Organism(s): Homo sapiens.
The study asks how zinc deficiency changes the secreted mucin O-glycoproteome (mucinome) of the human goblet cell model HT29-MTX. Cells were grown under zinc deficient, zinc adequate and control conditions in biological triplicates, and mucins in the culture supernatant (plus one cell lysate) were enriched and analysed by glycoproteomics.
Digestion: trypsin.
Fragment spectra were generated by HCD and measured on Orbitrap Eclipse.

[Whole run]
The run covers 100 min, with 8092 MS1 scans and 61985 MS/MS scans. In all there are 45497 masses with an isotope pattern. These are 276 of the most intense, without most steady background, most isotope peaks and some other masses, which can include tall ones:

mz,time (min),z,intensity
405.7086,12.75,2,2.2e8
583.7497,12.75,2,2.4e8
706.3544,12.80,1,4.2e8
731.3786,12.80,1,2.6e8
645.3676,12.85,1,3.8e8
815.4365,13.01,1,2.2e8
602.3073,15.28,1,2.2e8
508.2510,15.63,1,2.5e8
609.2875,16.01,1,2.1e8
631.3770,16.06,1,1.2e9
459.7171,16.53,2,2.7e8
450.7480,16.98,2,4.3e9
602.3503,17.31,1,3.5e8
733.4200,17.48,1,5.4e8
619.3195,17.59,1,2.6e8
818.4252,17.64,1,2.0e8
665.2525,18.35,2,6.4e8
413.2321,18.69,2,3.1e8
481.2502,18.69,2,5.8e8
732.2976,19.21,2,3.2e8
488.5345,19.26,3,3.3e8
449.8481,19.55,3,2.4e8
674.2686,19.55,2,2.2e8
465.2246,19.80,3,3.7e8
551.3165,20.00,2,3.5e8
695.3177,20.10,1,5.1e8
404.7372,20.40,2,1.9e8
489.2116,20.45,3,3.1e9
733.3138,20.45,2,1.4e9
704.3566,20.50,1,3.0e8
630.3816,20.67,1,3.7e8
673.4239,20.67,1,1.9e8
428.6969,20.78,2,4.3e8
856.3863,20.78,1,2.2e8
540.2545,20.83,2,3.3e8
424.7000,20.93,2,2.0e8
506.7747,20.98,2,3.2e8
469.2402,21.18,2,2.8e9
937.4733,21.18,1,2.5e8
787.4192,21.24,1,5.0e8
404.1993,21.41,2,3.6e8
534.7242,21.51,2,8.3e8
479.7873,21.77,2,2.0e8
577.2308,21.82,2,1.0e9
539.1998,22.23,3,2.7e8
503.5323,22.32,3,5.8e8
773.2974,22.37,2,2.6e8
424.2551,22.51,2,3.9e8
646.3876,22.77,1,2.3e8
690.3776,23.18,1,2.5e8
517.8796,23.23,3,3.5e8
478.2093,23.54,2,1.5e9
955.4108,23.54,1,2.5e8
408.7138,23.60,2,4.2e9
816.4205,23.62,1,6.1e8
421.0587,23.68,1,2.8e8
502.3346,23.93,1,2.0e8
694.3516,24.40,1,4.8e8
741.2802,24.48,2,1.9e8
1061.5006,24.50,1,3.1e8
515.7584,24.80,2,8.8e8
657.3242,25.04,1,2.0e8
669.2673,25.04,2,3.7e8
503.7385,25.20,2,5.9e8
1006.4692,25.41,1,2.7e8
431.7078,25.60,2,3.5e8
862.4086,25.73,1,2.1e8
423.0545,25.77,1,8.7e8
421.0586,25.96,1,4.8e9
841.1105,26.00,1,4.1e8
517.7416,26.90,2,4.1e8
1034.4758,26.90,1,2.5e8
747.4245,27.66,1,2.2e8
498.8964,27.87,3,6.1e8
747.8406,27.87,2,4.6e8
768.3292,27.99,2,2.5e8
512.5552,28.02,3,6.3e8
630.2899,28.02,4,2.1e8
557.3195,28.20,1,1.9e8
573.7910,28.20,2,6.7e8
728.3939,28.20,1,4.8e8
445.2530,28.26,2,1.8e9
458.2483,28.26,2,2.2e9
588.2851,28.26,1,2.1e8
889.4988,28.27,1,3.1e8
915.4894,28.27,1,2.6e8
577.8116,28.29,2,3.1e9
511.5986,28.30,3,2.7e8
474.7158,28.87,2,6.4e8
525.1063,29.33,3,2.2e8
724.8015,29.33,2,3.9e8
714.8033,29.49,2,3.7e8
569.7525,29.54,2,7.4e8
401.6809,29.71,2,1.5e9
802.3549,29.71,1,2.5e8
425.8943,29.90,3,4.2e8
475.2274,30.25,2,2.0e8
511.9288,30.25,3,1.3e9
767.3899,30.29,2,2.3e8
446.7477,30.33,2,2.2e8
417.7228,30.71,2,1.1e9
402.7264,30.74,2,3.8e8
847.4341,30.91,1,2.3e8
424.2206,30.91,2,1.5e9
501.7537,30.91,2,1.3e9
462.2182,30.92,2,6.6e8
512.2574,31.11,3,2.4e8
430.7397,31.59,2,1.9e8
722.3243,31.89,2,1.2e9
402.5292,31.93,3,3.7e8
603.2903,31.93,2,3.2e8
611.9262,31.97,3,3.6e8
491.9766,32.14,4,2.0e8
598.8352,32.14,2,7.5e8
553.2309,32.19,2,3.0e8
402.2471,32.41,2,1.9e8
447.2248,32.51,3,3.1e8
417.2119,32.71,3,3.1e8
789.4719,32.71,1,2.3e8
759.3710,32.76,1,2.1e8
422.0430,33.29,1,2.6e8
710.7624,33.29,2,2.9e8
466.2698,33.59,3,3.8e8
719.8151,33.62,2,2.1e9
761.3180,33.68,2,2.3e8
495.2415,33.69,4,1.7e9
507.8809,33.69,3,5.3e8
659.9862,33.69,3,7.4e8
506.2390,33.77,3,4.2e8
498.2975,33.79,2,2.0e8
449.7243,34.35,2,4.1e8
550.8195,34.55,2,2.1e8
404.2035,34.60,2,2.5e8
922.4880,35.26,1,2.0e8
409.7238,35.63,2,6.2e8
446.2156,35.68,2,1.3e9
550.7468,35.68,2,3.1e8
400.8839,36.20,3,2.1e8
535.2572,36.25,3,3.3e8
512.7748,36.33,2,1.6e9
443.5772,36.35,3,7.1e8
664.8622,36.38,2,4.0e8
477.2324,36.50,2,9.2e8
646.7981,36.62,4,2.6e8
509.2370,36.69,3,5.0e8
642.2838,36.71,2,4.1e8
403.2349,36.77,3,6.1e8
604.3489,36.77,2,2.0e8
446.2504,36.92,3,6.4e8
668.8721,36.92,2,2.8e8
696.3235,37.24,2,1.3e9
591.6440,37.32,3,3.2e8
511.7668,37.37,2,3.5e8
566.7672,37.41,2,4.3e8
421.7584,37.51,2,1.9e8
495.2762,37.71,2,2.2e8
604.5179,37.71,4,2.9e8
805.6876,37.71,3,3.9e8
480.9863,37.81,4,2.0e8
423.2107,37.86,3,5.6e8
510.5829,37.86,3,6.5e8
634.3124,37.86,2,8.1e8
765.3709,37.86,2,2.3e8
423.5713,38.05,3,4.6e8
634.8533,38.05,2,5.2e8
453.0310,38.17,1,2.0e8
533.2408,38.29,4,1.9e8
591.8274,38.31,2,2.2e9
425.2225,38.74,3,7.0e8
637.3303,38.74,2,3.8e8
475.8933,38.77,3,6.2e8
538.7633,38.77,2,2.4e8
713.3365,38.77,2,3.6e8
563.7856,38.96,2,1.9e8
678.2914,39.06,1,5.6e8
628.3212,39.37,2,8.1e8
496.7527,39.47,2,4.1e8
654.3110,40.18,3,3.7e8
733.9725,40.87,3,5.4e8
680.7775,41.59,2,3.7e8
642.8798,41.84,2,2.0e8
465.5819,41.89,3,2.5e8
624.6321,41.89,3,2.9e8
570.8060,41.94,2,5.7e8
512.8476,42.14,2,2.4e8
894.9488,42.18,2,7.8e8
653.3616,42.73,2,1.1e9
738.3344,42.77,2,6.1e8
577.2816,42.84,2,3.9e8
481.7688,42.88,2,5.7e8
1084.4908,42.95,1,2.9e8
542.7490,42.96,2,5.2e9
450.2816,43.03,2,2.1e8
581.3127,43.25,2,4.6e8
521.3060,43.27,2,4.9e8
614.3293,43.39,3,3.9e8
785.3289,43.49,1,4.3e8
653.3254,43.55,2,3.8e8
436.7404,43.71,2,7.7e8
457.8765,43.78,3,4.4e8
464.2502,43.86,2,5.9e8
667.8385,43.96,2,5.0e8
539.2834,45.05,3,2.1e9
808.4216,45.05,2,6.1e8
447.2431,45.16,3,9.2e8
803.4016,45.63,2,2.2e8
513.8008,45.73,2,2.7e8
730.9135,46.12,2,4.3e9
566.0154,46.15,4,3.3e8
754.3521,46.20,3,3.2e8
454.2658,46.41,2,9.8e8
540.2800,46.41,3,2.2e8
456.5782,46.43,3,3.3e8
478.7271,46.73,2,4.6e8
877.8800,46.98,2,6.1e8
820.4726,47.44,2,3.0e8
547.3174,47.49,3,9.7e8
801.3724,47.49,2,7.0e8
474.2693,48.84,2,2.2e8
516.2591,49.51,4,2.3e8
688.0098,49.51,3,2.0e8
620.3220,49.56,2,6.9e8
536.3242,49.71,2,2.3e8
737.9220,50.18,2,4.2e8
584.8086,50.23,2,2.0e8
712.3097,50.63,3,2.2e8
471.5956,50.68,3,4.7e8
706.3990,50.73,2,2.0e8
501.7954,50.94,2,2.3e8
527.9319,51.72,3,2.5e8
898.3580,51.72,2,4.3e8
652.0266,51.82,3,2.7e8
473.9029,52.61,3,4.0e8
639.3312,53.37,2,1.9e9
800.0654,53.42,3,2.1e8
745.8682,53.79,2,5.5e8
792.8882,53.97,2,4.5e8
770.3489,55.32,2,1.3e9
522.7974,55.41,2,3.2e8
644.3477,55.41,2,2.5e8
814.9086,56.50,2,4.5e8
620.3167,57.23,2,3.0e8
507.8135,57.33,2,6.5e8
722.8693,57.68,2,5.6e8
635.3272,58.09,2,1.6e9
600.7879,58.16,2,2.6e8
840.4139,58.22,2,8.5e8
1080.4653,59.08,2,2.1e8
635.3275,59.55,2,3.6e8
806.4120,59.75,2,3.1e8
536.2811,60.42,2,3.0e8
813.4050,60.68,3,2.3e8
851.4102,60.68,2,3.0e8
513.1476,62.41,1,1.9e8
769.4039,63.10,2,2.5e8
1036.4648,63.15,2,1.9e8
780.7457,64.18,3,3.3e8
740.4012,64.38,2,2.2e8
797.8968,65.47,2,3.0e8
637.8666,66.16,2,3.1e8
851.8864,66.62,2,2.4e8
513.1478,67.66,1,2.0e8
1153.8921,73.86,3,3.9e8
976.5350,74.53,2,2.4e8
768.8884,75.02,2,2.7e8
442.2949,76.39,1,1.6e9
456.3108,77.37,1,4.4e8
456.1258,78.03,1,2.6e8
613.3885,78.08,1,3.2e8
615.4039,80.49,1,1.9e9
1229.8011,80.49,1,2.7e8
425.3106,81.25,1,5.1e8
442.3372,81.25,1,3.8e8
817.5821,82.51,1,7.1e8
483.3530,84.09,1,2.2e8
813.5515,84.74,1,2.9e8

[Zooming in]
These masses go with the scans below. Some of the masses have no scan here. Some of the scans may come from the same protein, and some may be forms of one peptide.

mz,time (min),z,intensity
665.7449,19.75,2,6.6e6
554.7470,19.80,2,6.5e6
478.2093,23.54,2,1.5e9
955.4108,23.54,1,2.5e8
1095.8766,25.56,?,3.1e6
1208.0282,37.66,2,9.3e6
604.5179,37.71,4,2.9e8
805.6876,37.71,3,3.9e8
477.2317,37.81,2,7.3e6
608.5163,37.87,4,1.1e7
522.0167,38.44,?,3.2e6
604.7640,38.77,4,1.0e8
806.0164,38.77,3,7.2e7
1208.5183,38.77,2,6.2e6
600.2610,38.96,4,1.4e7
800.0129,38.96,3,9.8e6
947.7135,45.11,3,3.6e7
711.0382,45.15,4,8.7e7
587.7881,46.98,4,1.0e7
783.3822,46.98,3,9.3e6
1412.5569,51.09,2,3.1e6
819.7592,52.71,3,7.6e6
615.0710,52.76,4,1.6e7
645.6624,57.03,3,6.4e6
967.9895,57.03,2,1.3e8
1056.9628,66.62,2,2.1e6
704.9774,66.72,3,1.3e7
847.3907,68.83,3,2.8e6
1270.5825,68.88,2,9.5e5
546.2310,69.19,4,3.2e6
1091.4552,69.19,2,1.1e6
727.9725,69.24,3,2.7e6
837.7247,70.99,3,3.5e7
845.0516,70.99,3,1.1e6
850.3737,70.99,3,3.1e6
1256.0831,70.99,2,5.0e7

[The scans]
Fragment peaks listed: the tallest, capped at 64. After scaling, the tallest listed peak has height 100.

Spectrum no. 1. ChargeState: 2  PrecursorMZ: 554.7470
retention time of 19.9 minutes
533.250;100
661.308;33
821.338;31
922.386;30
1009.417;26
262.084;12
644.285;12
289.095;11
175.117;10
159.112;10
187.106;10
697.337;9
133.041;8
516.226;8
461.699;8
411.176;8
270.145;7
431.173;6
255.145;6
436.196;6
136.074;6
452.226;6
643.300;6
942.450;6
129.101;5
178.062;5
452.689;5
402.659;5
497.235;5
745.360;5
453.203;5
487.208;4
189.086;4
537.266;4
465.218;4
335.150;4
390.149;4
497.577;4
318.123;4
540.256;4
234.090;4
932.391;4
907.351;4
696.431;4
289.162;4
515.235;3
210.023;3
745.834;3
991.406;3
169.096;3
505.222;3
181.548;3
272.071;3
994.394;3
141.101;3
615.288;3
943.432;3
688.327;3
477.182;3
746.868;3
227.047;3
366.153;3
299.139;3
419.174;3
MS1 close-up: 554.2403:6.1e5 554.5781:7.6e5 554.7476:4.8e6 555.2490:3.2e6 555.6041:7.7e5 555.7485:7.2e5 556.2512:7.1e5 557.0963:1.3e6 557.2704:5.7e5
Peptide: VSTC(cam)QPTC(cam)R (0.99)
Peaks accounted for:
175.117 → y1
335.150 → y2
436.196 → y3
533.250 → y4
661.308 → y5
821.338 → y6
411.176 → y6^2
922.386 → y7
461.699 → y7^2
1009.417 → y8
187.106 → b2
318.123 → y2-NH3
419.174 → y3-NH3
515.235 → y4-H2O
516.226 → y4-NH3
643.300 → y5-H2O
644.285 → y5-NH3
402.659 → y6-NH3^2
452.689 → y7-H2O^2
991.406 → y8-H2O
169.096 → b2-H2O
270.145 → b3-H2O
159.112 → a2
189.086 → int. ST
234.090 → int. TC(cam)-CO
262.084 → int. TC(cam)
289.095 → int. C(cam)Q
133.041 → Imm-C(cam)

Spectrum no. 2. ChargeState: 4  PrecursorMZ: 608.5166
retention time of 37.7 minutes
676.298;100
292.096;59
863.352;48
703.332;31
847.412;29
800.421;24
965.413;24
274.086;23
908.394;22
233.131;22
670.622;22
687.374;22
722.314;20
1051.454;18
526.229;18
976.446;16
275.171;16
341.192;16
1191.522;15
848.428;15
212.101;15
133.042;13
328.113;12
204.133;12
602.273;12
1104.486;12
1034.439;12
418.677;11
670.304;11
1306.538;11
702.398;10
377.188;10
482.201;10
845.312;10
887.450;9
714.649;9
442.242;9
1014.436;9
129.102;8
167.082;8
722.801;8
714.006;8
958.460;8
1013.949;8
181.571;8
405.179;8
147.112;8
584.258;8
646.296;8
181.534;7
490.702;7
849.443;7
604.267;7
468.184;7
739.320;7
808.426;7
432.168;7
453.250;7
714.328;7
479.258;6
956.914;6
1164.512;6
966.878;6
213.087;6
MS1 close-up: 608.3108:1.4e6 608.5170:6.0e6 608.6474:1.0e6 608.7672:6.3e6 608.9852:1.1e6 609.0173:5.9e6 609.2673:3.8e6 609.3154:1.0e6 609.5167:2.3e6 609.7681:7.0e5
Peptide: GSM(ox)IPNGESVHDSGAIC(cam)TC(cam)THGK (0.99)
Peaks accounted for:
147.112 → y1
204.133 → y2
341.192 → y3
442.242 → y4
602.273 → y5
703.332 → y6
863.352 → y7
976.446 → y8
1104.486 → y10
1191.522 → y11
1306.538 → y12
722.314 → y13^2
908.394 → y17^2
965.413 → y18^2
1013.949 → y19^2
676.298 → y19^3
292.096 → b3
405.179 → b4
129.102 → y1-H2O
584.258 → y5-H2O
956.914 → y18-NH3^2
274.086 → b3-H2O
377.188 → a4
604.267 → p-NH3^4
212.101 → int. PN
133.042 → Imm-C(cam)

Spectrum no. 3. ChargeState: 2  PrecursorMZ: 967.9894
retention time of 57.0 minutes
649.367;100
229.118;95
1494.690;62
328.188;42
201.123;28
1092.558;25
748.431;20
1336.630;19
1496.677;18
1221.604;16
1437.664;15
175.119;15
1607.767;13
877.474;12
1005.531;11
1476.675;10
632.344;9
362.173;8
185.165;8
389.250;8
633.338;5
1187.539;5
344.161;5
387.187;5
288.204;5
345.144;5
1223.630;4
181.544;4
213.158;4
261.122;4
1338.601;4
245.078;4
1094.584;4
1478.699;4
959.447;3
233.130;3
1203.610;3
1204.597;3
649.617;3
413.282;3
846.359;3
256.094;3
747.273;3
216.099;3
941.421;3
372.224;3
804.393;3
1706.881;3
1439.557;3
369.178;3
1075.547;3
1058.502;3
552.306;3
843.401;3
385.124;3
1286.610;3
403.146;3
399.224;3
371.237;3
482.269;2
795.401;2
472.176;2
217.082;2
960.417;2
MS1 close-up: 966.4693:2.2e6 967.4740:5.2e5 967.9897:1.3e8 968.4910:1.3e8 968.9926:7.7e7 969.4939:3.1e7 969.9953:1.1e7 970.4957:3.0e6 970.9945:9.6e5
Peptide: VEVIGTDESQEVPYTIR (0.99)
Peaks accounted for:
175.119 → y1
288.204 → y2
389.250 → y3
552.306 → y4
649.367 → y5
748.431 → y6
877.474 → y7
1005.531 → y8
1092.558 → y9
1221.604 → y10
1336.630 → y11
1437.664 → y12
1494.690 → y13
1607.767 → y14
804.393 → y14^2
1706.881 → y15
229.118 → b2
328.188 → b3
843.401 → b8
1058.502 → b10
1187.539 → b11
1286.610 → b12
371.237 → y3-H2O
372.224 → y3-NH3
632.344 → y5-NH3
1075.547 → y9-NH3
1203.610 → y10-H2O
1204.597 → y10-NH3
1476.675 → y13-H2O
795.401 → y14-H2O^2
201.123 → a2
185.165 → int. VI-CO
213.158 → int. VI
216.099 → int. SQ
217.082 → int. TD
245.078 → int. DE
261.122 → int. PY
387.187 → int. IGTD
399.224 → int. EVIG
403.146 → int. GTDE

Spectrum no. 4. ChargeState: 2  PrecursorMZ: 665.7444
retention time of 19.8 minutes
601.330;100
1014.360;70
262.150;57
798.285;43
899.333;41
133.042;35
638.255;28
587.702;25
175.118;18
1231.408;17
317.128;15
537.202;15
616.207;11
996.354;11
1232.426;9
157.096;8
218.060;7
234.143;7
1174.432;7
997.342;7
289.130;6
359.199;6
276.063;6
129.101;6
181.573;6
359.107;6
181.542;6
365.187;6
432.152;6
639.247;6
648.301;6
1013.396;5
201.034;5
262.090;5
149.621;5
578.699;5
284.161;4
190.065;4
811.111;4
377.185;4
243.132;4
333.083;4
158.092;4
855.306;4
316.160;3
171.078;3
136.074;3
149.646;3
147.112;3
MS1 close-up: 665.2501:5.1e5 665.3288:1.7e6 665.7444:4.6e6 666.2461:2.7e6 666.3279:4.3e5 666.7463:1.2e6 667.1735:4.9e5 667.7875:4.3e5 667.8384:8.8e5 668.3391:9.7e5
Peptide: VGC(cam)N(deam)TC(cam)TC(cam)DSR (0.99)
Peaks accounted for:
175.118 → y1
262.150 → y2
537.202 → y4
638.255 → y5
798.285 → y6
899.333 → y7
1014.360 → y8
587.702 → y9^2
1231.408 → y10
616.207 → y10^2
157.096 → b2
317.128 → b3
432.152 → b4
158.092 → y1-NH3
996.354 → y8-H2O
997.342 → y8-NH3
578.699 → y9-H2O^2
129.101 → a2
289.130 → a3
190.065 → int. GC(cam)-CO
218.060 → int. GC(cam)
276.063 → int. C(cam)N(deam)
333.083 → int. GC(cam)N(deam)
133.042 → Imm-C(cam)

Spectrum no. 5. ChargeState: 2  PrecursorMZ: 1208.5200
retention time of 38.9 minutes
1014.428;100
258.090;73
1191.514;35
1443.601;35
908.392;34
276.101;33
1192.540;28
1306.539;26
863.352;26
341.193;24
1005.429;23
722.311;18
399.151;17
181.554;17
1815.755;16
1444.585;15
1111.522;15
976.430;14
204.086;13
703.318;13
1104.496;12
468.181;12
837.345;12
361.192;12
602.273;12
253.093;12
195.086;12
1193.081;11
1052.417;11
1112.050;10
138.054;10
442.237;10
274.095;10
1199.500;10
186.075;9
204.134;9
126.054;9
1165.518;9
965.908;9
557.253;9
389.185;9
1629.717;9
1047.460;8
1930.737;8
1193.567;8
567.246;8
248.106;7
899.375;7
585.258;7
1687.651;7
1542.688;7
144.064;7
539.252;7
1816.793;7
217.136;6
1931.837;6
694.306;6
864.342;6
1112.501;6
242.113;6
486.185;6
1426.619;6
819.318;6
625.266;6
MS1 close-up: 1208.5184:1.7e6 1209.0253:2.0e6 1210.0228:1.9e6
Compared with scan 2, the neutral mass is about 15.01 Da lighter. Shared peaks include that scan's y6, y7, y8, y10, y11, y12, y13^2 and y17^2.
Peptide: GSMIPN(deam)GESVHDSGAIC(cam)TC(cam)THGK (0.99)
Peaks accounted for:
204.134 → y2
341.193 → y3
442.237 → y4
602.273 → y5
703.318 → y6
863.352 → y7
976.430 → y8
1047.460 → y9
1104.496 → y10
1191.514 → y11
1306.539 → y12
1443.601 → y13
722.311 → y13^2
1542.688 → y14
1629.717 → y15
1815.755 → y17
908.392 → y17^2
965.908 → y18^2
1014.428 → y19^2
276.101 → b3
389.185 → b4
1005.429 → y19-H2O^2
258.090 → b3-H2O
899.375 → b18-NH3^2
248.106 → a3
361.192 → a4
1199.500 → p-H2O^2
195.086 → int. HG
253.093 → int. HD
399.151 → int. PN(deam)GE
486.185 → int. PN(deam)GES

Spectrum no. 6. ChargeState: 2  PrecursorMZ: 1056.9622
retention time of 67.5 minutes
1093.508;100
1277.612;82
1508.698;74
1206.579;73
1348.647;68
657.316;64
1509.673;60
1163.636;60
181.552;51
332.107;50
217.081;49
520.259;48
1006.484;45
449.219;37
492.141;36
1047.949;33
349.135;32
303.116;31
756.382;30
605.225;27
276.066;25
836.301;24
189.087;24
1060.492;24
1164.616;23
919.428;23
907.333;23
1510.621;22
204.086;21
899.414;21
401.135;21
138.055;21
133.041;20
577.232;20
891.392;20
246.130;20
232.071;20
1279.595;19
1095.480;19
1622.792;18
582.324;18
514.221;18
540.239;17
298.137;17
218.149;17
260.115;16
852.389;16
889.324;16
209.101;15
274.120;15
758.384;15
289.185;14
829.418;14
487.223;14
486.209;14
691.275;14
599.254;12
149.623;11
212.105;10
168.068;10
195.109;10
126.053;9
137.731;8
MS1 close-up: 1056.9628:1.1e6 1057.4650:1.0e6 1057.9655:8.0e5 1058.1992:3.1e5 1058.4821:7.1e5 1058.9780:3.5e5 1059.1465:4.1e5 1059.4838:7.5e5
Peptide: SEDC(cam)LC(cam)AALSSYVHAC(cam)AAK (0.99)
Peaks accounted for:
218.149 → y2
289.185 → y3
449.219 → y4
520.259 → y5
657.316 → y6
756.382 → y7
919.428 → y8
1006.484 → y9
1093.508 → y10
1206.579 → y11
1277.612 → y12
1348.647 → y13
1508.698 → y14
217.081 → b2
332.107 → b3
492.141 → b4
605.225 → b5
836.301 → b7
907.333 → b8
889.324 → b8-H2O
189.087 → a2
577.232 → a5
1047.949 → p-H2O^2
209.101 → int. HA
274.120 → int. C(cam)L
276.066 → int. DC(cam)
133.041 → Imm-C(cam)

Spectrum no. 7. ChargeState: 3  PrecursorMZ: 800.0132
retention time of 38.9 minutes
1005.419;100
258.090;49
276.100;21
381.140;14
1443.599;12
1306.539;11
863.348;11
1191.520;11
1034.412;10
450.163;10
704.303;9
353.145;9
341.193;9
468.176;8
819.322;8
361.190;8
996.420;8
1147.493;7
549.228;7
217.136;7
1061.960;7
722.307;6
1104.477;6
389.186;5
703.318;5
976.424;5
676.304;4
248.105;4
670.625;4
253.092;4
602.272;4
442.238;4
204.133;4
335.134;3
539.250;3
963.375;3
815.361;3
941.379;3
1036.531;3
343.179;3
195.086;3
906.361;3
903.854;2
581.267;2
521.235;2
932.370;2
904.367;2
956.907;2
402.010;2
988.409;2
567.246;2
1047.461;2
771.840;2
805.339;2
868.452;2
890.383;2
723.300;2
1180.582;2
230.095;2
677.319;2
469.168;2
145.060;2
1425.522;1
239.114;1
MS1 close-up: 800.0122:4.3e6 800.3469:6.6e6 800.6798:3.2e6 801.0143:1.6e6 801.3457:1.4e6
Against scan 5, the neutral mass is about 18.01 Da lighter. Recurring here: scan 5's y7, y8, y9, y10, y11, y12, y13 and y13^2. Shifted by that mass, divided by the ion's charge: that scan's y18^2 to 956.907, y19^2 to 1005.419.
Peptide: GSMIPN(-nh3)GESVHDSGAIC(cam)TC(cam)THGK (0.70)
Peaks accounted for:
204.133 → y2
341.193 → y3
442.238 → y4
602.272 → y5
703.318 → y6
863.348 → y7
976.424 → y8
1047.461 → y9
1104.477 → y10
1191.520 → y11
1306.539 → y12
1443.599 → y13
722.307 → y13^2
771.840 → y14^2
815.361 → y15^2
956.907 → y18^2
1005.419 → y19^2
1061.960 → y20^2
145.060 → b2
276.100 → b3
389.186 → b4
996.420 → y19-H2O^2
258.090 → b3-H2O
890.383 → b18-NH3^2
248.105 → a3
361.190 → a4
195.086 → int. HG
239.114 → int. TH
253.092 → int. HD
381.140 → int. PN(-nh3)GE

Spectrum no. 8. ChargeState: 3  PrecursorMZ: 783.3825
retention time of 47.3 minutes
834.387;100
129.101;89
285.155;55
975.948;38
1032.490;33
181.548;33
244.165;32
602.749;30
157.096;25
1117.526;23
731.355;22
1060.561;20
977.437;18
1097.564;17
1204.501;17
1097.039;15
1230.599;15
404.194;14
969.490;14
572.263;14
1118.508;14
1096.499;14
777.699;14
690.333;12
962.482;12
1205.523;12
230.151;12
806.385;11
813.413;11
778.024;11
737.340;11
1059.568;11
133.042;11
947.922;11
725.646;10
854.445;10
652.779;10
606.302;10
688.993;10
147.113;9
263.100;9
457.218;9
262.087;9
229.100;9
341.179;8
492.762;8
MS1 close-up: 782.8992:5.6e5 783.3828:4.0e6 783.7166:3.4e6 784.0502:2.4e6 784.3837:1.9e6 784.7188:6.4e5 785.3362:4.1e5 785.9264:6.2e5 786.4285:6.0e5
Peptide: GVQLGGWRDGVC(cam)TKPMTTC(cam)PK (0.99)
Peaks accounted for:
147.113 → y1
244.165 → y2
404.194 → y3
606.302 → y5
737.340 → y6
834.387 → y7
962.482 → y8
690.333 → y12^2
975.948 → y17^2
1032.490 → y18^2
731.355 → y19^3
157.096 → b2
285.155 → b3
969.490 → b9
129.101 → a2
777.699 → p-NH3^3
229.100 → int. PM
230.151 → int. TK
262.087 → int. C(cam)T
133.042 → Imm-C(cam)

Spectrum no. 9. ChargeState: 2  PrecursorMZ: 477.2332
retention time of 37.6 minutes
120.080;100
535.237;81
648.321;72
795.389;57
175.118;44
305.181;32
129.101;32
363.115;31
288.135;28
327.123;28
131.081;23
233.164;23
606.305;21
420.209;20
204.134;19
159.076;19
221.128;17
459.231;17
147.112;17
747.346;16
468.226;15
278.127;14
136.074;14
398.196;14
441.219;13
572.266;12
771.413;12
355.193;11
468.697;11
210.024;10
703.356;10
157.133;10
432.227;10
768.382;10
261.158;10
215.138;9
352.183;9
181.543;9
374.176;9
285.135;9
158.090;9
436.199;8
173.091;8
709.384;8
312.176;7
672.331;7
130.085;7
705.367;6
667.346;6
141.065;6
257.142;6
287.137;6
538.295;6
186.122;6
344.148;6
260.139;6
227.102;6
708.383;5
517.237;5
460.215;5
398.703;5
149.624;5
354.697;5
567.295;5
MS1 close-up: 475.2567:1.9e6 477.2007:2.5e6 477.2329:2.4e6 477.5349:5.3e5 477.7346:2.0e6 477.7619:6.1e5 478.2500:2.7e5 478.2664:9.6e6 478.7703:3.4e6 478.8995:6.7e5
Peptide: GTFLDDTGK (0.99)
Peaks accounted for:
147.112 → y1
204.134 → y2
305.181 → y3
420.209 → y4
535.237 → y5
648.321 → y6
795.389 → y7
398.196 → y7^2
159.076 → b2
129.101 → y1-H2O
130.085 → y1-NH3
186.122 → y2-H2O
141.065 → b2-H2O
288.135 → b3-H2O
131.081 → a2
468.226 → p-H2O^2
233.164 → int. FL-CO
261.158 → int. FL
344.148 → int. LDD
120.080 → Imm-F

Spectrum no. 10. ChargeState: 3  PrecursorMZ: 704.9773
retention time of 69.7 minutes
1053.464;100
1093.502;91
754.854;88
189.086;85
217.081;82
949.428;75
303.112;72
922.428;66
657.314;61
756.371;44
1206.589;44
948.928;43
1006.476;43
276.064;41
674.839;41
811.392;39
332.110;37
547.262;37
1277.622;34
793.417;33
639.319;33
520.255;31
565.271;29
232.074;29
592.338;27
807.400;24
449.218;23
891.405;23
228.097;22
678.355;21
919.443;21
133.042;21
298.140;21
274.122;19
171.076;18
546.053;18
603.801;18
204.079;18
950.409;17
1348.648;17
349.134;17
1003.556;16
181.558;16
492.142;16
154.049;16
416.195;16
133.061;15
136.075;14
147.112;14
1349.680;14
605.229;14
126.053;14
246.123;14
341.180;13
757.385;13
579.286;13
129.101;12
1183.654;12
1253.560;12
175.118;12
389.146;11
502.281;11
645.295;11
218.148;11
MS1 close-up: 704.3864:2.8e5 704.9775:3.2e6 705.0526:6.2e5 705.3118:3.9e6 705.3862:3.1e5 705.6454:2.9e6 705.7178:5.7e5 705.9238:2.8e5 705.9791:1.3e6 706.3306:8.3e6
The same neutral mass as scan 6, in a different charge state, but 2 min later. The peaks in common include scan 6's y6, y7, y8, y9, y10, y11, y12 and y13.
Peptide: SEDC(cam)LC(cam)AALSSYVHAC(cam)AAK (0.99)
Peaks accounted for:
147.112 → y1
218.148 → y2
449.218 → y4
520.255 → y5
657.314 → y6
756.371 → y7
919.443 → y8
1006.476 → y9
1093.502 → y10
547.262 → y10^2
1206.589 → y11
603.801 → y11^2
1277.622 → y12
639.319 → y12^2
1348.648 → y13
674.839 → y13^2
754.854 → y14^2
811.392 → y15^2
891.405 → y16^2
948.928 → y17^2
217.081 → b2
332.110 → b3
492.142 → b4
605.229 → b5
129.101 → y1-H2O
189.086 → a2
204.079 → int. C(cam)A-CO
232.074 → int. C(cam)A
274.122 → int. C(cam)L
276.064 → int. DC(cam)
303.112 → int. C(cam)AA
389.146 → int. DC(cam)L
416.195 → int. LC(cam)AA
133.042 → Imm-C(cam)
136.075 → Imm-Y
949.428 → y17^2 M+1

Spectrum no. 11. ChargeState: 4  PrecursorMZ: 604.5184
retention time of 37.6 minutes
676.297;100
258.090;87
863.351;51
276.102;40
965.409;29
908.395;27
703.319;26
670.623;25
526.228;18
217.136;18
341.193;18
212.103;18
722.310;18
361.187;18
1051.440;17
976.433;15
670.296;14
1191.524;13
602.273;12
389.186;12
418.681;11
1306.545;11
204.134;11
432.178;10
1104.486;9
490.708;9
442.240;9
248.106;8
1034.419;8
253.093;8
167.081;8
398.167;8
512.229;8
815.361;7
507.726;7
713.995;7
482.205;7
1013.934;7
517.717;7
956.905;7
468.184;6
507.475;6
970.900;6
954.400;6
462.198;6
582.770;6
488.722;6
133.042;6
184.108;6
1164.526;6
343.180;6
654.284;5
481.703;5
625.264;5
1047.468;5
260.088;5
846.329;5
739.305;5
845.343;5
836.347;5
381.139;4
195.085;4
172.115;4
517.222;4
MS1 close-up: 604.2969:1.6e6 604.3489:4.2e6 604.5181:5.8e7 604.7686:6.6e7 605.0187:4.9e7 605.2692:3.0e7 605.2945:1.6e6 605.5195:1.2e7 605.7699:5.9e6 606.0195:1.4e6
Against scan 5, the neutral mass is about 0.98 Da lighter. Recurring here: that scan's y7, y8, y9, y10, y11, y12, y13^2 and y17^2. Moved by the same mass, divided by the ion's charge: scan 5's y18^2 to 965.409, y19^2 to 1013.934.
Peptide: GSMIPNGESVHDSGAIC(cam)TC(cam)THGK (0.99)
Peaks accounted for:
204.134 → y2
341.193 → y3
442.240 → y4
602.273 → y5
703.319 → y6
863.351 → y7
432.178 → y7^2
976.433 → y8
488.722 → y8^2
1047.468 → y9
1104.486 → y10
1191.524 → y11
1306.545 → y12
722.310 → y13^2
815.361 → y15^2
908.395 → y17^2
965.409 → y18^2
1013.934 → y19^2
676.297 → y19^3
713.995 → y20^3
276.102 → b3
389.186 → b4
845.343 → y7-H2O
846.329 → y7-NH3
956.905 → y18-NH3^2
258.090 → b3-H2O
248.106 → a3
184.108 → int. PN-CO
212.103 → int. PN
253.093 → int. HD
260.088 → int. DSG
398.167 → int. PNGE
133.042 → Imm-C(cam)

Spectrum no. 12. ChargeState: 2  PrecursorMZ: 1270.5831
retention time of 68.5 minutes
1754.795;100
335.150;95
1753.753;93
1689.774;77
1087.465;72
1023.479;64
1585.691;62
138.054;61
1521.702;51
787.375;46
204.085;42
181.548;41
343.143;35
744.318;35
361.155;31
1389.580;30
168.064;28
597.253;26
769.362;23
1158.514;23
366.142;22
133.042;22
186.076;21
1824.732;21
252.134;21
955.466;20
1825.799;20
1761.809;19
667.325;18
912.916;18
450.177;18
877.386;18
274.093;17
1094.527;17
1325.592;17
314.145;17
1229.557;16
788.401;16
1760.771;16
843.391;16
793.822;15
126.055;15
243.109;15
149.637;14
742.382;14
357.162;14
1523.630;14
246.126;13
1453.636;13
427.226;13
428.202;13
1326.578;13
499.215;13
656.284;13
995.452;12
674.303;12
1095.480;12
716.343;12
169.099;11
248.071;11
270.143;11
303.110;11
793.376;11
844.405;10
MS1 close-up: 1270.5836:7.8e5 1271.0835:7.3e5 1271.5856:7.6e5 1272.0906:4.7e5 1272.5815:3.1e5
Peptide: LSC(cam)IGGQAPAPVC(cam)AAPM(ox)VFFDC(cam)R (0.99)
Peaks accounted for:
335.150 → y2
450.177 → y3
597.253 → y4
744.318 → y5
843.391 → y6
1087.465 → y8
1158.514 → y9
1229.557 → y10
1389.580 → y11
1585.691 → y13
1753.753 → y15
877.386 → y15^2
912.916 → y16^2
361.155 → b3
716.343 → b7
787.375 → b8
955.466 → b10
1023.479 → y8-CH4SO
1521.702 → y13-CH4SO
343.143 → b3-H2O
769.362 → b8-H2O
243.109 → int. GGQ
248.071 → int. SC(cam)
303.110 → int. C(cam)AA
314.145 → int. GGQA
357.162 → int. PVC(cam)
133.042 → Imm-C(cam)

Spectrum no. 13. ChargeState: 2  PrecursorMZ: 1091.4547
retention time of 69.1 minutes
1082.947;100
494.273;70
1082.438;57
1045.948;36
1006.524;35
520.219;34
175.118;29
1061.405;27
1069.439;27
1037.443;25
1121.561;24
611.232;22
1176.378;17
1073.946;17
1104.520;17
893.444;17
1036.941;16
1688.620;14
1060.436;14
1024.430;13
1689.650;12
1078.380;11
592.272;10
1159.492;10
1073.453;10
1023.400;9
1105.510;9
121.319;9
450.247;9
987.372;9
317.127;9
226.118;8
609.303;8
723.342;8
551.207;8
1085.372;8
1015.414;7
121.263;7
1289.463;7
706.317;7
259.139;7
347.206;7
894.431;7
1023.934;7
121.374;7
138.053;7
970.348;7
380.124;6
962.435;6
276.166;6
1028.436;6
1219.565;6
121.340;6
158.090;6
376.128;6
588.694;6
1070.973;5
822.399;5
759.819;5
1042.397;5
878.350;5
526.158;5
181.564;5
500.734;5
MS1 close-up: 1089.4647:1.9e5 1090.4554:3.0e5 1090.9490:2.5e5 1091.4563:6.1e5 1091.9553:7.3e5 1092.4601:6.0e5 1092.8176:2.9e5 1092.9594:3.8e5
Peptide: VC(cam)GLC(cam)GNFDDIAVNDFATR + a calcium ion in place of two protons (+37.947 Da) (site open) (0.90)
Peaks accounted for:
175.118 → y1
276.166 → y2
347.206 → y3
494.273 → y4
609.303 → y5
723.342 → y6
822.399 → y7
893.444 → y8
1006.524 → y9
1159.492 → y10
317.127 → b3
1023.400 → b9
1176.378 → b10
1289.463 → b11
1688.620 → b15
158.090 → y1-NH3
259.139 → y2-NH3
592.272 → y5-NH3
706.317 → y6-NH3
759.819 → y13-NH3^2
1082.438 → p-H2O^2
1082.947 → p-NH3^2

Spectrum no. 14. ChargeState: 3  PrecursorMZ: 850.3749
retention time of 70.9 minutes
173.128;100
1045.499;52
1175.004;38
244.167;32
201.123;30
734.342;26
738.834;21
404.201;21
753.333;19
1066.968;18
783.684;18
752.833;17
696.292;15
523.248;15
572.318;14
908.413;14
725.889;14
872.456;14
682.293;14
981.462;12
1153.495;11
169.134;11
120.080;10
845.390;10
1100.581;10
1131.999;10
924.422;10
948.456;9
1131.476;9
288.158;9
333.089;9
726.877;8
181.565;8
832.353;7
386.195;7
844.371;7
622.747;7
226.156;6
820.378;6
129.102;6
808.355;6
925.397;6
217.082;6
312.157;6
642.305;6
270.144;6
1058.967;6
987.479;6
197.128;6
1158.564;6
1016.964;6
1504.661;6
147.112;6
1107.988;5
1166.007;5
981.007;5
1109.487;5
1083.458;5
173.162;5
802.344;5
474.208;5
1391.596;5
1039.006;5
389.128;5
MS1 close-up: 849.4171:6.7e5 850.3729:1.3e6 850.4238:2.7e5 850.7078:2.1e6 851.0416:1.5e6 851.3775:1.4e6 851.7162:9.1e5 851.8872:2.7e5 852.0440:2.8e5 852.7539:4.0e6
Peptide: SLSEGDITC(cam)SVGFIPVDGC(cam)IC(cam)PK + a potassium ion in place of a proton (+37.956 Da) (site open) (0.40)
Peaks accounted for:
147.112 → y1
244.167 → y2
404.201 → y3
734.342 → y6
1045.499 → y9
523.248 → y9^2
1158.564 → y10
1066.968 → y19^2
1131.476 → y20^2
1175.004 → y21^2
201.123 → b2
288.158 → b3
1504.661 → b14
129.102 → y1-H2O
226.156 → y2-H2O
1166.007 → y21-H2O^2
270.144 → b3-H2O
173.128 → a2
844.371 → p-H2O^3
169.134 → int. PV-CO
197.128 → int. PV
217.082 → int. SE
312.157 → int. PVD
333.089 → int. DGC(cam)
120.080 → Imm-F

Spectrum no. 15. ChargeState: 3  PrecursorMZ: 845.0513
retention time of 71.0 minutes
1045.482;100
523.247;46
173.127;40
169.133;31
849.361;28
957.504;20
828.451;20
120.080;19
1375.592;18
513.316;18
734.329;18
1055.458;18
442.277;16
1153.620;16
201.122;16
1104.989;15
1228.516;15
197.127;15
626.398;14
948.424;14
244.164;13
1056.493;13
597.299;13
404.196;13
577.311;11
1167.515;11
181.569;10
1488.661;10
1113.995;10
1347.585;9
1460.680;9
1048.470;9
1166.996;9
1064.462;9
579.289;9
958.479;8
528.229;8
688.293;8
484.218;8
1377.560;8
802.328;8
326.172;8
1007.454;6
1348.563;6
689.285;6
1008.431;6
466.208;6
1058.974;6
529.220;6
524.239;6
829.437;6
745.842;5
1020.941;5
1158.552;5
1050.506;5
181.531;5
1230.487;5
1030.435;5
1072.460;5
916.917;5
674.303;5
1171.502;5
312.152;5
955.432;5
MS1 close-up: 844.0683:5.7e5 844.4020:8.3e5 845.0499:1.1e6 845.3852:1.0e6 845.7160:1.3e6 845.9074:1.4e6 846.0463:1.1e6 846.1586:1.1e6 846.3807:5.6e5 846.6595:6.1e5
Peptide: SLSEGDITC(cam)SVGFIPVDGC(cam)IC(cam)PK plus a sodium ion in place of a proton (+21.982 Da), site not determined (0.90)
Peaks accounted for:
244.164 → y2
404.196 → y3
734.329 → y6
849.361 → y7
948.424 → y8
1045.482 → y9
523.247 → y9^2
1158.552 → y10
1058.974 → y19^2
1166.996 → y21^2
201.122 → b2
1171.502 → b11
1228.516 → b12
1375.592 → b13
1488.661 → b14
466.208 → y8-NH3^2
173.127 → a2
1347.585 → a13
169.133 → int. PV-CO
197.127 → int. PV
312.152 → int. PVD
120.080 → Imm-F

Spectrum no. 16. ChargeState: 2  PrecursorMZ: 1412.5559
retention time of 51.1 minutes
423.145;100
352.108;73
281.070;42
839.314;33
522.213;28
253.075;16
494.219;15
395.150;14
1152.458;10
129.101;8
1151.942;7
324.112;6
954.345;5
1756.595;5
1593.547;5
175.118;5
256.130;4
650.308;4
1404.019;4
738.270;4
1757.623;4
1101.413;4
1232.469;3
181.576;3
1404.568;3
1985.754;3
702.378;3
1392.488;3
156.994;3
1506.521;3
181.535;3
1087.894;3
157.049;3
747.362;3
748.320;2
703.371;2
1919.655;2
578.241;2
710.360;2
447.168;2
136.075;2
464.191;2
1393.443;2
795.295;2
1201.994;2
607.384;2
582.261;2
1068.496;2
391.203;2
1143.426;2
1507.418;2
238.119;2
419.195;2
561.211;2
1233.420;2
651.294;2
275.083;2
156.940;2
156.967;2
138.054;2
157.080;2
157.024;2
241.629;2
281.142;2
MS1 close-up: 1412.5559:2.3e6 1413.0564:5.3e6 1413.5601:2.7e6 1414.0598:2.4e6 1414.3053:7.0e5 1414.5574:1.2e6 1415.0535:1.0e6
Peptide: C(pyrocam)HAAVKPGTYYSNC(cam)MFDTC(cam)NC(cam)ER (0.75)
Peaks accounted for:
175.118 → y1
464.191 → y3
578.241 → y4
738.270 → y5
839.314 → y6
954.345 → y7
1101.413 → y8
1232.469 → y9
1392.488 → y10
1506.521 → y11
1593.547 → y12
1756.595 → y13
1919.655 → y14
1087.894 → y17^2
1151.942 → y18^2
281.070 → b2
352.108 → b3
423.145 → b4
522.213 → b5
650.308 → b6
747.362 → b7
1068.496 → b10
447.168 → y3-NH3
561.211 → y4-NH3
1143.426 → y18-NH3^2
651.294 → b12-NH3^2
253.075 → a2
324.112 → a3
395.150 → a4
494.219 → a5
1404.019 → p-NH3^2
238.119 → int. PGT-H2O
256.130 → int. PGT
275.083 → int. NC(cam)
419.195 → int. PGTY
136.075 → Imm-Y

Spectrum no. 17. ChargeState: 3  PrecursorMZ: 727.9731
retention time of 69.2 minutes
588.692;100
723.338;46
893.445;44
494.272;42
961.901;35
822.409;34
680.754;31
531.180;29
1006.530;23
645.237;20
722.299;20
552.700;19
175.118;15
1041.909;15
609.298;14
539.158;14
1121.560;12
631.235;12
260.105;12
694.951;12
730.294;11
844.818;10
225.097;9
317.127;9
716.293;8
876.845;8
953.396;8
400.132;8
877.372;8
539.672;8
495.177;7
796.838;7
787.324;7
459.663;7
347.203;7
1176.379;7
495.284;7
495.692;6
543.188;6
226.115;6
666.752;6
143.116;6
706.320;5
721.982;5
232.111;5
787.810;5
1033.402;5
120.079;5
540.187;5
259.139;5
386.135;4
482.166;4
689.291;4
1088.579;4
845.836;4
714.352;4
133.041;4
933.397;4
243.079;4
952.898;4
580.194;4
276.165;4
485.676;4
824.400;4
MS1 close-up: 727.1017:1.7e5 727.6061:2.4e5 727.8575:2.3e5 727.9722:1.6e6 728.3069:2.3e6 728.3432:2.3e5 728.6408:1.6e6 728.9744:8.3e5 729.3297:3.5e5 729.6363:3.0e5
The same neutral mass as scan 13, in a different charge state and at about the same time. A modification may sit on another residue here, which would move the fragments between the two sites. Shared peaks include scan 13's y2, y3, y4, y5, y6, y7, y8 and y9.
Peptide: VC(cam)GLC(cam)GNFDDIAVNDFATR plus a potassium ion in place of a proton (+37.956 Da), site not determined (0.90)
Peaks accounted for:
175.118 → y1
276.165 → y2
347.203 → y3
494.272 → y4
609.298 → y5
723.338 → y6
822.409 → y7
893.445 → y8
1006.530 → y9
1121.560 → y10
796.838 → y14^2
876.845 → y15^2
933.397 → y16^2
961.901 → y17^2
1041.909 → y18^2
694.951 → y18^3
260.105 → b2
317.127 → b3
1176.379 → b10
259.139 → y2-NH3
706.320 → y6-NH3
952.898 → y17-H2O^2
953.396 → y17-NH3^2
1033.402 → y18-NH3^2
232.111 → a2
722.299 → p-NH3^3
120.079 → Imm-F
133.041 → Imm-C(cam)

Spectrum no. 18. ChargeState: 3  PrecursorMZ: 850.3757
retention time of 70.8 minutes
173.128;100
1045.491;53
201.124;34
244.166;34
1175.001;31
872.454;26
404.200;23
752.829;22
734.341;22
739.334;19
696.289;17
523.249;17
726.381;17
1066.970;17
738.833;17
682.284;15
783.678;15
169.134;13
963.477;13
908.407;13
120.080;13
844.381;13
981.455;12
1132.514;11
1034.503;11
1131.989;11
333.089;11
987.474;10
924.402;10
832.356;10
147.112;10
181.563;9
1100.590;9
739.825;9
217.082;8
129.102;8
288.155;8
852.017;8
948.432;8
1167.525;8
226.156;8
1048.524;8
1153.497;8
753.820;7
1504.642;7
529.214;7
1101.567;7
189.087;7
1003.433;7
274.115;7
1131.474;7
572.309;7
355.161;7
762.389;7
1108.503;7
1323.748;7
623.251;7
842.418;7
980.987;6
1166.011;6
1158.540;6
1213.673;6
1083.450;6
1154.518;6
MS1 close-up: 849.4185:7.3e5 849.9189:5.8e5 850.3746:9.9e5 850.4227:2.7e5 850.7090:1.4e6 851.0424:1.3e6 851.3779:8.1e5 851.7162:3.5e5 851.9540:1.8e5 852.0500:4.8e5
Peptide: SLSEGDITC(cam)SVGFIPVDGC(cam)IC(cam)PK with a potassium ion in place of a proton (+37.956 Da); the site is not settled (0.40)
Peaks accounted for:
147.112 → y1
244.166 → y2
404.200 → y3
734.341 → y6
948.432 → y8
1045.491 → y9
523.249 → y9^2
1066.970 → y19^2
1131.474 → y20^2
1175.001 → y21^2
783.678 → y21^3
201.124 → b2
288.155 → b3
1504.642 → b14
129.102 → y1-H2O
226.156 → y2-H2O
1166.011 → y21-H2O^2
173.128 → a2
844.381 → p-H2O^3
189.087 → int. SE-CO
217.082 → int. SE
333.089 → int. DGC(cam)
120.080 → Imm-F

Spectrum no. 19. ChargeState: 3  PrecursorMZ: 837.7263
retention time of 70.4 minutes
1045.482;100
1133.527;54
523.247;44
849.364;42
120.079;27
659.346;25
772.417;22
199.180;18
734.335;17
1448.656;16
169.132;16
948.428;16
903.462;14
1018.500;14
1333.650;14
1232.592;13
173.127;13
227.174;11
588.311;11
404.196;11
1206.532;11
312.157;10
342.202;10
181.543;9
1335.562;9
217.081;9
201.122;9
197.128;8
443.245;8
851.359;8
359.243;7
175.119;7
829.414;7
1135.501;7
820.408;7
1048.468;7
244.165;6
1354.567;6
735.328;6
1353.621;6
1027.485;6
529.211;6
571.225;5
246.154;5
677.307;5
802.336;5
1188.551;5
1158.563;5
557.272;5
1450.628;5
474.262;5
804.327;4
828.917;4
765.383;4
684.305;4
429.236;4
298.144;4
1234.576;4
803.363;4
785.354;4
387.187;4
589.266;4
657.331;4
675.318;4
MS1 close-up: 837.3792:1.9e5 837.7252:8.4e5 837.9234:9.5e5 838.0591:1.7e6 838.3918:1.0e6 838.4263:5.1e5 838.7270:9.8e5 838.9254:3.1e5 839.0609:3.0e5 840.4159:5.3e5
Relative to scan 15, this peptide measures about 21.97 Da lighter. The peaks in common include that scan's y2, y3, y6, y7, y8, y9, y9^2 and y10. Shifted by that mass: that scan's b12 to 1206.532, b13 to 1353.621.
Peptide: SLSEGDITC(cam)SVGFIPVDGC(cam)IC(cam)PK (0.99)
Peaks accounted for:
244.165 → y2
404.196 → y3
677.307 → y5
734.335 → y6
849.364 → y7
948.428 → y8
1045.482 → y9
523.247 → y9^2
1158.563 → y10
201.122 → b2
803.363 → b8
1206.532 → b12
1353.621 → b13
1027.485 → y9-H2O
571.225 → b6-H2O
785.354 → b8-H2O
1448.656 → b14-H2O
173.127 → a2
169.132 → int. PV-CO
197.128 → int. PV
217.081 → int. SE
312.157 → int. PVD
387.187 → int. LSEG
529.211 → int. PVDGC(cam)
120.079 → Imm-F
Further peaks fit a co-eluting peptide: LLDTVDDMLANDIAR/2 at m/z 837.92, with y1 175.119, b2 227.174, y2 246.154, b3 342.202, y3 359.243, y5 588.311, y6 659.346, y9 1018.500, y10 1133.527, y11 1232.592, y12 1333.650

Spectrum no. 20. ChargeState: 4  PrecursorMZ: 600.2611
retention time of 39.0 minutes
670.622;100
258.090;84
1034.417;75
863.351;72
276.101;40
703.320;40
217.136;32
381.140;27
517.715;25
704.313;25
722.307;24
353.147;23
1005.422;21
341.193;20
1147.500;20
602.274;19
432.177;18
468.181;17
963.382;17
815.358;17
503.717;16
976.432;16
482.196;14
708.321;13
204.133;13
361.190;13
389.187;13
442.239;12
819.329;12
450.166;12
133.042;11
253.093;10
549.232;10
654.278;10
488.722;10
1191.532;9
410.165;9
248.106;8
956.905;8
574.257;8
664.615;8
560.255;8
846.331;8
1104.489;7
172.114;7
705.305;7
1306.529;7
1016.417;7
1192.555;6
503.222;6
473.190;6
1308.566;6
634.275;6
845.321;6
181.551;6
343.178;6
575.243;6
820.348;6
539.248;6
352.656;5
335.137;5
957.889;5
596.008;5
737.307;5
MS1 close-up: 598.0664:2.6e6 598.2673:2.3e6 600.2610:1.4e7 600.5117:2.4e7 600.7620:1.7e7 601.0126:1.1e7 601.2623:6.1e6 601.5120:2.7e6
Compared with scan 11, this peptide measures about 17.03 Da lighter. Shared peaks include scan 11's y7^2, y8, y8^2, y10, y11, y12, y13^2 and y15^2. Shifted by that mass, divided by the ion's charge: that scan's y18^2 to 956.905, y19^2 to 1005.422, y19^3 to 670.622, y20^3 to 708.321.
Peptide: GSMIPN(-nh3)GESVHDSGAIC(cam)TC(cam)THGK (0.70)
Peaks accounted for:
204.133 → y2
341.193 → y3
442.239 → y4
602.274 → y5
703.320 → y6
863.351 → y7
432.177 → y7^2
976.432 → y8
488.722 → y8^2
1104.489 → y10
1191.532 → y11
1306.529 → y12
722.307 → y13^2
815.358 → y15^2
956.905 → y18^2
1005.422 → y19^2
670.622 → y19^3
708.321 → y20^3
276.101 → b3
389.187 → b4
846.331 → y7-NH3
258.090 → b3-H2O
248.106 → a3
361.190 → a4
596.008 → p-NH3^4
253.093 → int. HD
381.140 → int. PN(-nh3)GE
133.042 → Imm-C(cam)

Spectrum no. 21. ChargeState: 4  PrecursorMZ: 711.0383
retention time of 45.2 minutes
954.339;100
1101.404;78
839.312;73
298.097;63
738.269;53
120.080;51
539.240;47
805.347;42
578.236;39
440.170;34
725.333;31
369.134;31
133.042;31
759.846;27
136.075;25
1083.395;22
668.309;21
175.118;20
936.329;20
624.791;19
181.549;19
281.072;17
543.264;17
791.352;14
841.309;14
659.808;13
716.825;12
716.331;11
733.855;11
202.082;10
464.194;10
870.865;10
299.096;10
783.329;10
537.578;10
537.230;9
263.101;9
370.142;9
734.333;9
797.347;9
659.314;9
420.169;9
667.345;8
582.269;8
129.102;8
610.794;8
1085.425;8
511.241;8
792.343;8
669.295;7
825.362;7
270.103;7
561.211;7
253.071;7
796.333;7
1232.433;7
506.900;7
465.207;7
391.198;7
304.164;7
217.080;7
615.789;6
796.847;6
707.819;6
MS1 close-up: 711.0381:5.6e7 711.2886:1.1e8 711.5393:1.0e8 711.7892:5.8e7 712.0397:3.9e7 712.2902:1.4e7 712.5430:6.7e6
Peptide: C(cam)HAAVKPGTYYSNC(cam)MFDTC(cam)NC(cam)ER (0.99)
Peaks accounted for:
175.118 → y1
304.164 → y2
464.194 → y3
578.236 → y4
738.269 → y5
839.312 → y6
954.339 → y7
1101.404 → y8
1232.433 → y9
298.097 → b2
369.134 → b3
440.170 → b4
539.240 → b5
667.345 → b6
543.264 → b10^2
624.791 → b11^2
668.309 → b12^2
725.333 → b13^2
805.347 → b14^2
537.230 → b14^3
870.865 → b15^2
561.211 → y4-NH3
936.329 → y7-H2O
1083.395 → y8-H2O
615.789 → b11-H2O^2
659.314 → b12-H2O^2
659.808 → b12-NH3^2
716.331 → b13-H2O^2
716.825 → b13-NH3^2
796.333 → b14-H2O^2
796.847 → b14-NH3^2
133.042 → a1
270.103 → a2
511.241 → a5
202.082 → int. SN
217.080 → int. DT
263.101 → int. FD
120.080 → Imm-F
136.075 → Imm-Y
797.347 → b14-NH3^2 M+1

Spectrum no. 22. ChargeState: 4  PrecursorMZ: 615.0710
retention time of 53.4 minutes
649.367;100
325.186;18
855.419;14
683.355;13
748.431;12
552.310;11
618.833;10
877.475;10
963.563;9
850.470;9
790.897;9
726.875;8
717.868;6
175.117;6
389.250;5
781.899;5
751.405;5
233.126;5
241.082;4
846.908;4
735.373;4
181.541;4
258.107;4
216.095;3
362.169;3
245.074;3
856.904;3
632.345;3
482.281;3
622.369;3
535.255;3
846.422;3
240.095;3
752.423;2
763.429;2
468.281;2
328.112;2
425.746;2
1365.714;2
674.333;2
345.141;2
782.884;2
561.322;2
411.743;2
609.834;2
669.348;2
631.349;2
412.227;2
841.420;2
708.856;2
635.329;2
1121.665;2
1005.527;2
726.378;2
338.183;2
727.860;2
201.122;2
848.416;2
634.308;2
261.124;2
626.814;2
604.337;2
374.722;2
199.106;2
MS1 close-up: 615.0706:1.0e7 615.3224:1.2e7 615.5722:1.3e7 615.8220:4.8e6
Relative to scan 3, the neutral mass is about 522.29 Da heavier. The peaks in common include scan 3's y1, y3, y4, y5, y6, y7 and y8. Moved by the same mass: scan 3's b2 to 751.405 (b7 here), b3 to 850.470 (b8 here), b8 to 1365.714 (b13 here).
Peptide: LSHGKVEVIGTDESQEVPYTIR (0.99)
Peaks accounted for:
175.117 → y1
389.250 → y3
552.310 → y4
649.367 → y5
325.186 → y5^2
748.431 → y6
374.722 → y6^2
877.475 → y7
1005.527 → y8
201.122 → b2
338.183 → b3
622.369 → b6
751.405 → b7
850.470 → b8
425.746 → b8^2
963.563 → b9
482.281 → b9^2
561.322 → b11^2
618.833 → b12^2
1365.714 → b13
683.355 → b13^2
726.875 → b14^2
790.897 → b15^2
855.419 → b16^2
631.349 → y5-H2O
632.345 → y5-NH3
609.834 → b12-H2O^2
717.868 → b14-H2O^2
781.899 → b15-H2O^2
846.422 → b16-H2O^2
846.908 → b16-NH3^2
216.095 → int. SQ
233.126 → int. PY-CO
245.074 → int. DE
258.107 → int. QE
261.124 → int. PY
345.141 → int. ESQ
362.169 → int. PYT

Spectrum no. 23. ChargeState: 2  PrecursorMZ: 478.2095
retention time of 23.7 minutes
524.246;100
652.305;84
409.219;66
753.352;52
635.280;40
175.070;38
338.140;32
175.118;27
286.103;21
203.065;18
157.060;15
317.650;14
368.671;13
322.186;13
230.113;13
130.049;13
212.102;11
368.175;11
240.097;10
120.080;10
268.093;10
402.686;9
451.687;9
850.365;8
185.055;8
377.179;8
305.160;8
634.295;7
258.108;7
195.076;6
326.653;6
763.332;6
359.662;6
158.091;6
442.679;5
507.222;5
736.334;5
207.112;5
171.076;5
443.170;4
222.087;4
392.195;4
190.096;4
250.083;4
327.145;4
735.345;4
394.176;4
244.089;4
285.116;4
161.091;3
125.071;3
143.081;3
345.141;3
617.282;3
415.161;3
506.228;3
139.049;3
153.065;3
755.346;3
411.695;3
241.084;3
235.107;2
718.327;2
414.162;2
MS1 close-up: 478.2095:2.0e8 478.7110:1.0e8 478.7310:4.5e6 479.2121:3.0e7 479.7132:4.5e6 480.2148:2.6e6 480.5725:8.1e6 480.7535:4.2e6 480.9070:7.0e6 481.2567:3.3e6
Peptide: DSTQDSFR (0.99)
Peaks accounted for:
175.118 → y1
322.186 → y2
409.219 → y3
524.246 → y4
652.305 → y5
326.653 → y5^2
753.352 → y6
377.179 → y6^2
203.065 → b2
158.091 → y1-NH3
305.160 → y2-NH3
392.195 → y3-NH3
506.228 → y4-H2O
507.222 → y4-NH3
634.295 → y5-H2O
635.280 → y5-NH3
317.650 → y5-H2O^2
735.345 → y6-H2O
368.175 → y6-H2O^2
411.695 → y7-H2O^2
185.055 → b2-H2O
286.103 → b3-H2O
414.162 → b4-H2O
175.070 → a2
207.112 → int. SF-CO
212.102 → int. TQ-H2O
230.113 → int. TQ
235.107 → int. SF
345.141 → int. TQD
120.080 → Imm-F

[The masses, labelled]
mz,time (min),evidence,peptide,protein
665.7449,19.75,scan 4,VGC(cam)N(deam)TC(cam)TC(cam)DSR,MUC5AC
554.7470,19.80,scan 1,VSTC(cam)QPTC(cam)R,MUC5AC
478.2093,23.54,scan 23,DSTQDSFR,MUC5AC
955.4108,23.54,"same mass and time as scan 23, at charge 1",DSTQDSFR,MUC5AC
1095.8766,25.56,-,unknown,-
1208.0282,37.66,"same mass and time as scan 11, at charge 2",GSMIPNGESVHDSGAIC(cam)TC(cam)THGK,MUC5AC
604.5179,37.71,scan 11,GSMIPNGESVHDSGAIC(cam)TC(cam)THGK,MUC5AC
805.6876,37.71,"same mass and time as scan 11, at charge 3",GSMIPNGESVHDSGAIC(cam)TC(cam)THGK,MUC5AC
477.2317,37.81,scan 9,GTFLDDTGK,MUC5AC
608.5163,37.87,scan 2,GSM(ox)IPNGESVHDSGAIC(cam)TC(cam)THGK,MUC5AC
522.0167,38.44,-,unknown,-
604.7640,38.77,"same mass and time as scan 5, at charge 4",GSMIPN(deam)GESVHDSGAIC(cam)TC(cam)THGK,MUC5AC
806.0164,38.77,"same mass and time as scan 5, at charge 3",GSMIPN(deam)GESVHDSGAIC(cam)TC(cam)THGK,MUC5AC
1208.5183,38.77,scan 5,GSMIPN(deam)GESVHDSGAIC(cam)TC(cam)THGK,MUC5AC
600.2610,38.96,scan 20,GSMIPN(-nh3)GESVHDSGAIC(cam)TC(cam)THGK (uncertain),"MUC5AC, if the peptide is right"
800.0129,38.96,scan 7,GSMIPN(-nh3)GESVHDSGAIC(cam)TC(cam)THGK (uncertain),"MUC5AC, if the peptide is right"
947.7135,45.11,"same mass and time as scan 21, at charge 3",C(cam)HAAVKPGTYYSNC(cam)MFDTC(cam)NC(cam)ER,MUC5AC
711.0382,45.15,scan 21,C(cam)HAAVKPGTYYSNC(cam)MFDTC(cam)NC(cam)ER,MUC5AC
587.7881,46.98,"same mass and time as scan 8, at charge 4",GVQLGGWRDGVC(cam)TKPMTTC(cam)PK,MUC5AC
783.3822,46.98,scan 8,GVQLGGWRDGVC(cam)TKPMTTC(cam)PK,MUC5AC
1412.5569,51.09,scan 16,C(pyrocam)HAAVKPGTYYSNC(cam)MFDTC(cam)NC(cam)ER (uncertain),"MUC5AC, if the peptide is right"
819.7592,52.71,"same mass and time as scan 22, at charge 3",LSHGKVEVIGTDESQEVPYTIR,MUC5AC
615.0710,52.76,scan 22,LSHGKVEVIGTDESQEVPYTIR,MUC5AC
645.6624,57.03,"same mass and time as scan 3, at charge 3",VEVIGTDESQEVPYTIR,MUC5AC
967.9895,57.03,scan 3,VEVIGTDESQEVPYTIR,MUC5AC
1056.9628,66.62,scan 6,SEDC(cam)LC(cam)AALSSYVHAC(cam)AAK,MUC5AC (or a close relative)
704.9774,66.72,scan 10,SEDC(cam)LC(cam)AALSSYVHAC(cam)AAK,MUC5AC (or a close relative)
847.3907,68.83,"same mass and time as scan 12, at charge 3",LSC(cam)IGGQAPAPVC(cam)AAPM(ox)VFFDC(cam)R,MUC5AC
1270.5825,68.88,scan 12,LSC(cam)IGGQAPAPVC(cam)AAPM(ox)VFFDC(cam)R,MUC5AC
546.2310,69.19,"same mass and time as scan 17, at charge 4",VC(cam)GLC(cam)GNFDDIAVNDFATR with a potassium ion in place of a proton (+37.956 Da) (unlocalised),MUC5AC
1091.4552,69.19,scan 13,VC(cam)GLC(cam)GNFDDIAVNDFATR with a calcium ion in place of two protons (+37.947 Da); the site is not settled,MUC5AC
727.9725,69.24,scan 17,VC(cam)GLC(cam)GNFDDIAVNDFATR with a potassium ion in place of a proton (+37.956 Da) (unlocalised),MUC5AC
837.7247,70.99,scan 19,SLSEGDITC(cam)SVGFIPVDGC(cam)IC(cam)PK,MUC5AC
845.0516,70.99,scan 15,"SLSEGDITC(cam)SVGFIPVDGC(cam)IC(cam)PK plus a sodium ion in place of a proton (+21.982 Da), site not determined",MUC5AC
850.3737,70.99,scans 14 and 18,SLSEGDITC(cam)SVGFIPVDGC(cam)IC(cam)PK with a potassium ion in place of a proton (+37.956 Da); the site is not settled (only a guess),"MUC5AC, if the peptide is right"
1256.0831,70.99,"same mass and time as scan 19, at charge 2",SLSEGDITC(cam)SVGFIPVDGC(cam)IC(cam)PK,MUC5AC

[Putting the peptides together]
- Scans 1, 2, 3, 4, 5, 6, 8, 9, 10, 11, 12, 13, 15, 17, 19, 21, 22 and 23: 13 peptides of Mucin-5AC (MUC5AC, P98088). These scans cover residues 644-706, 714-754, 767-812, 880-890, 938-945, 975-996 and 1032-1050 of its 5654 residues. 1 of the peptides could also come from a close relative. Scans 7, 14, 16, 18 and 20 may belong here too.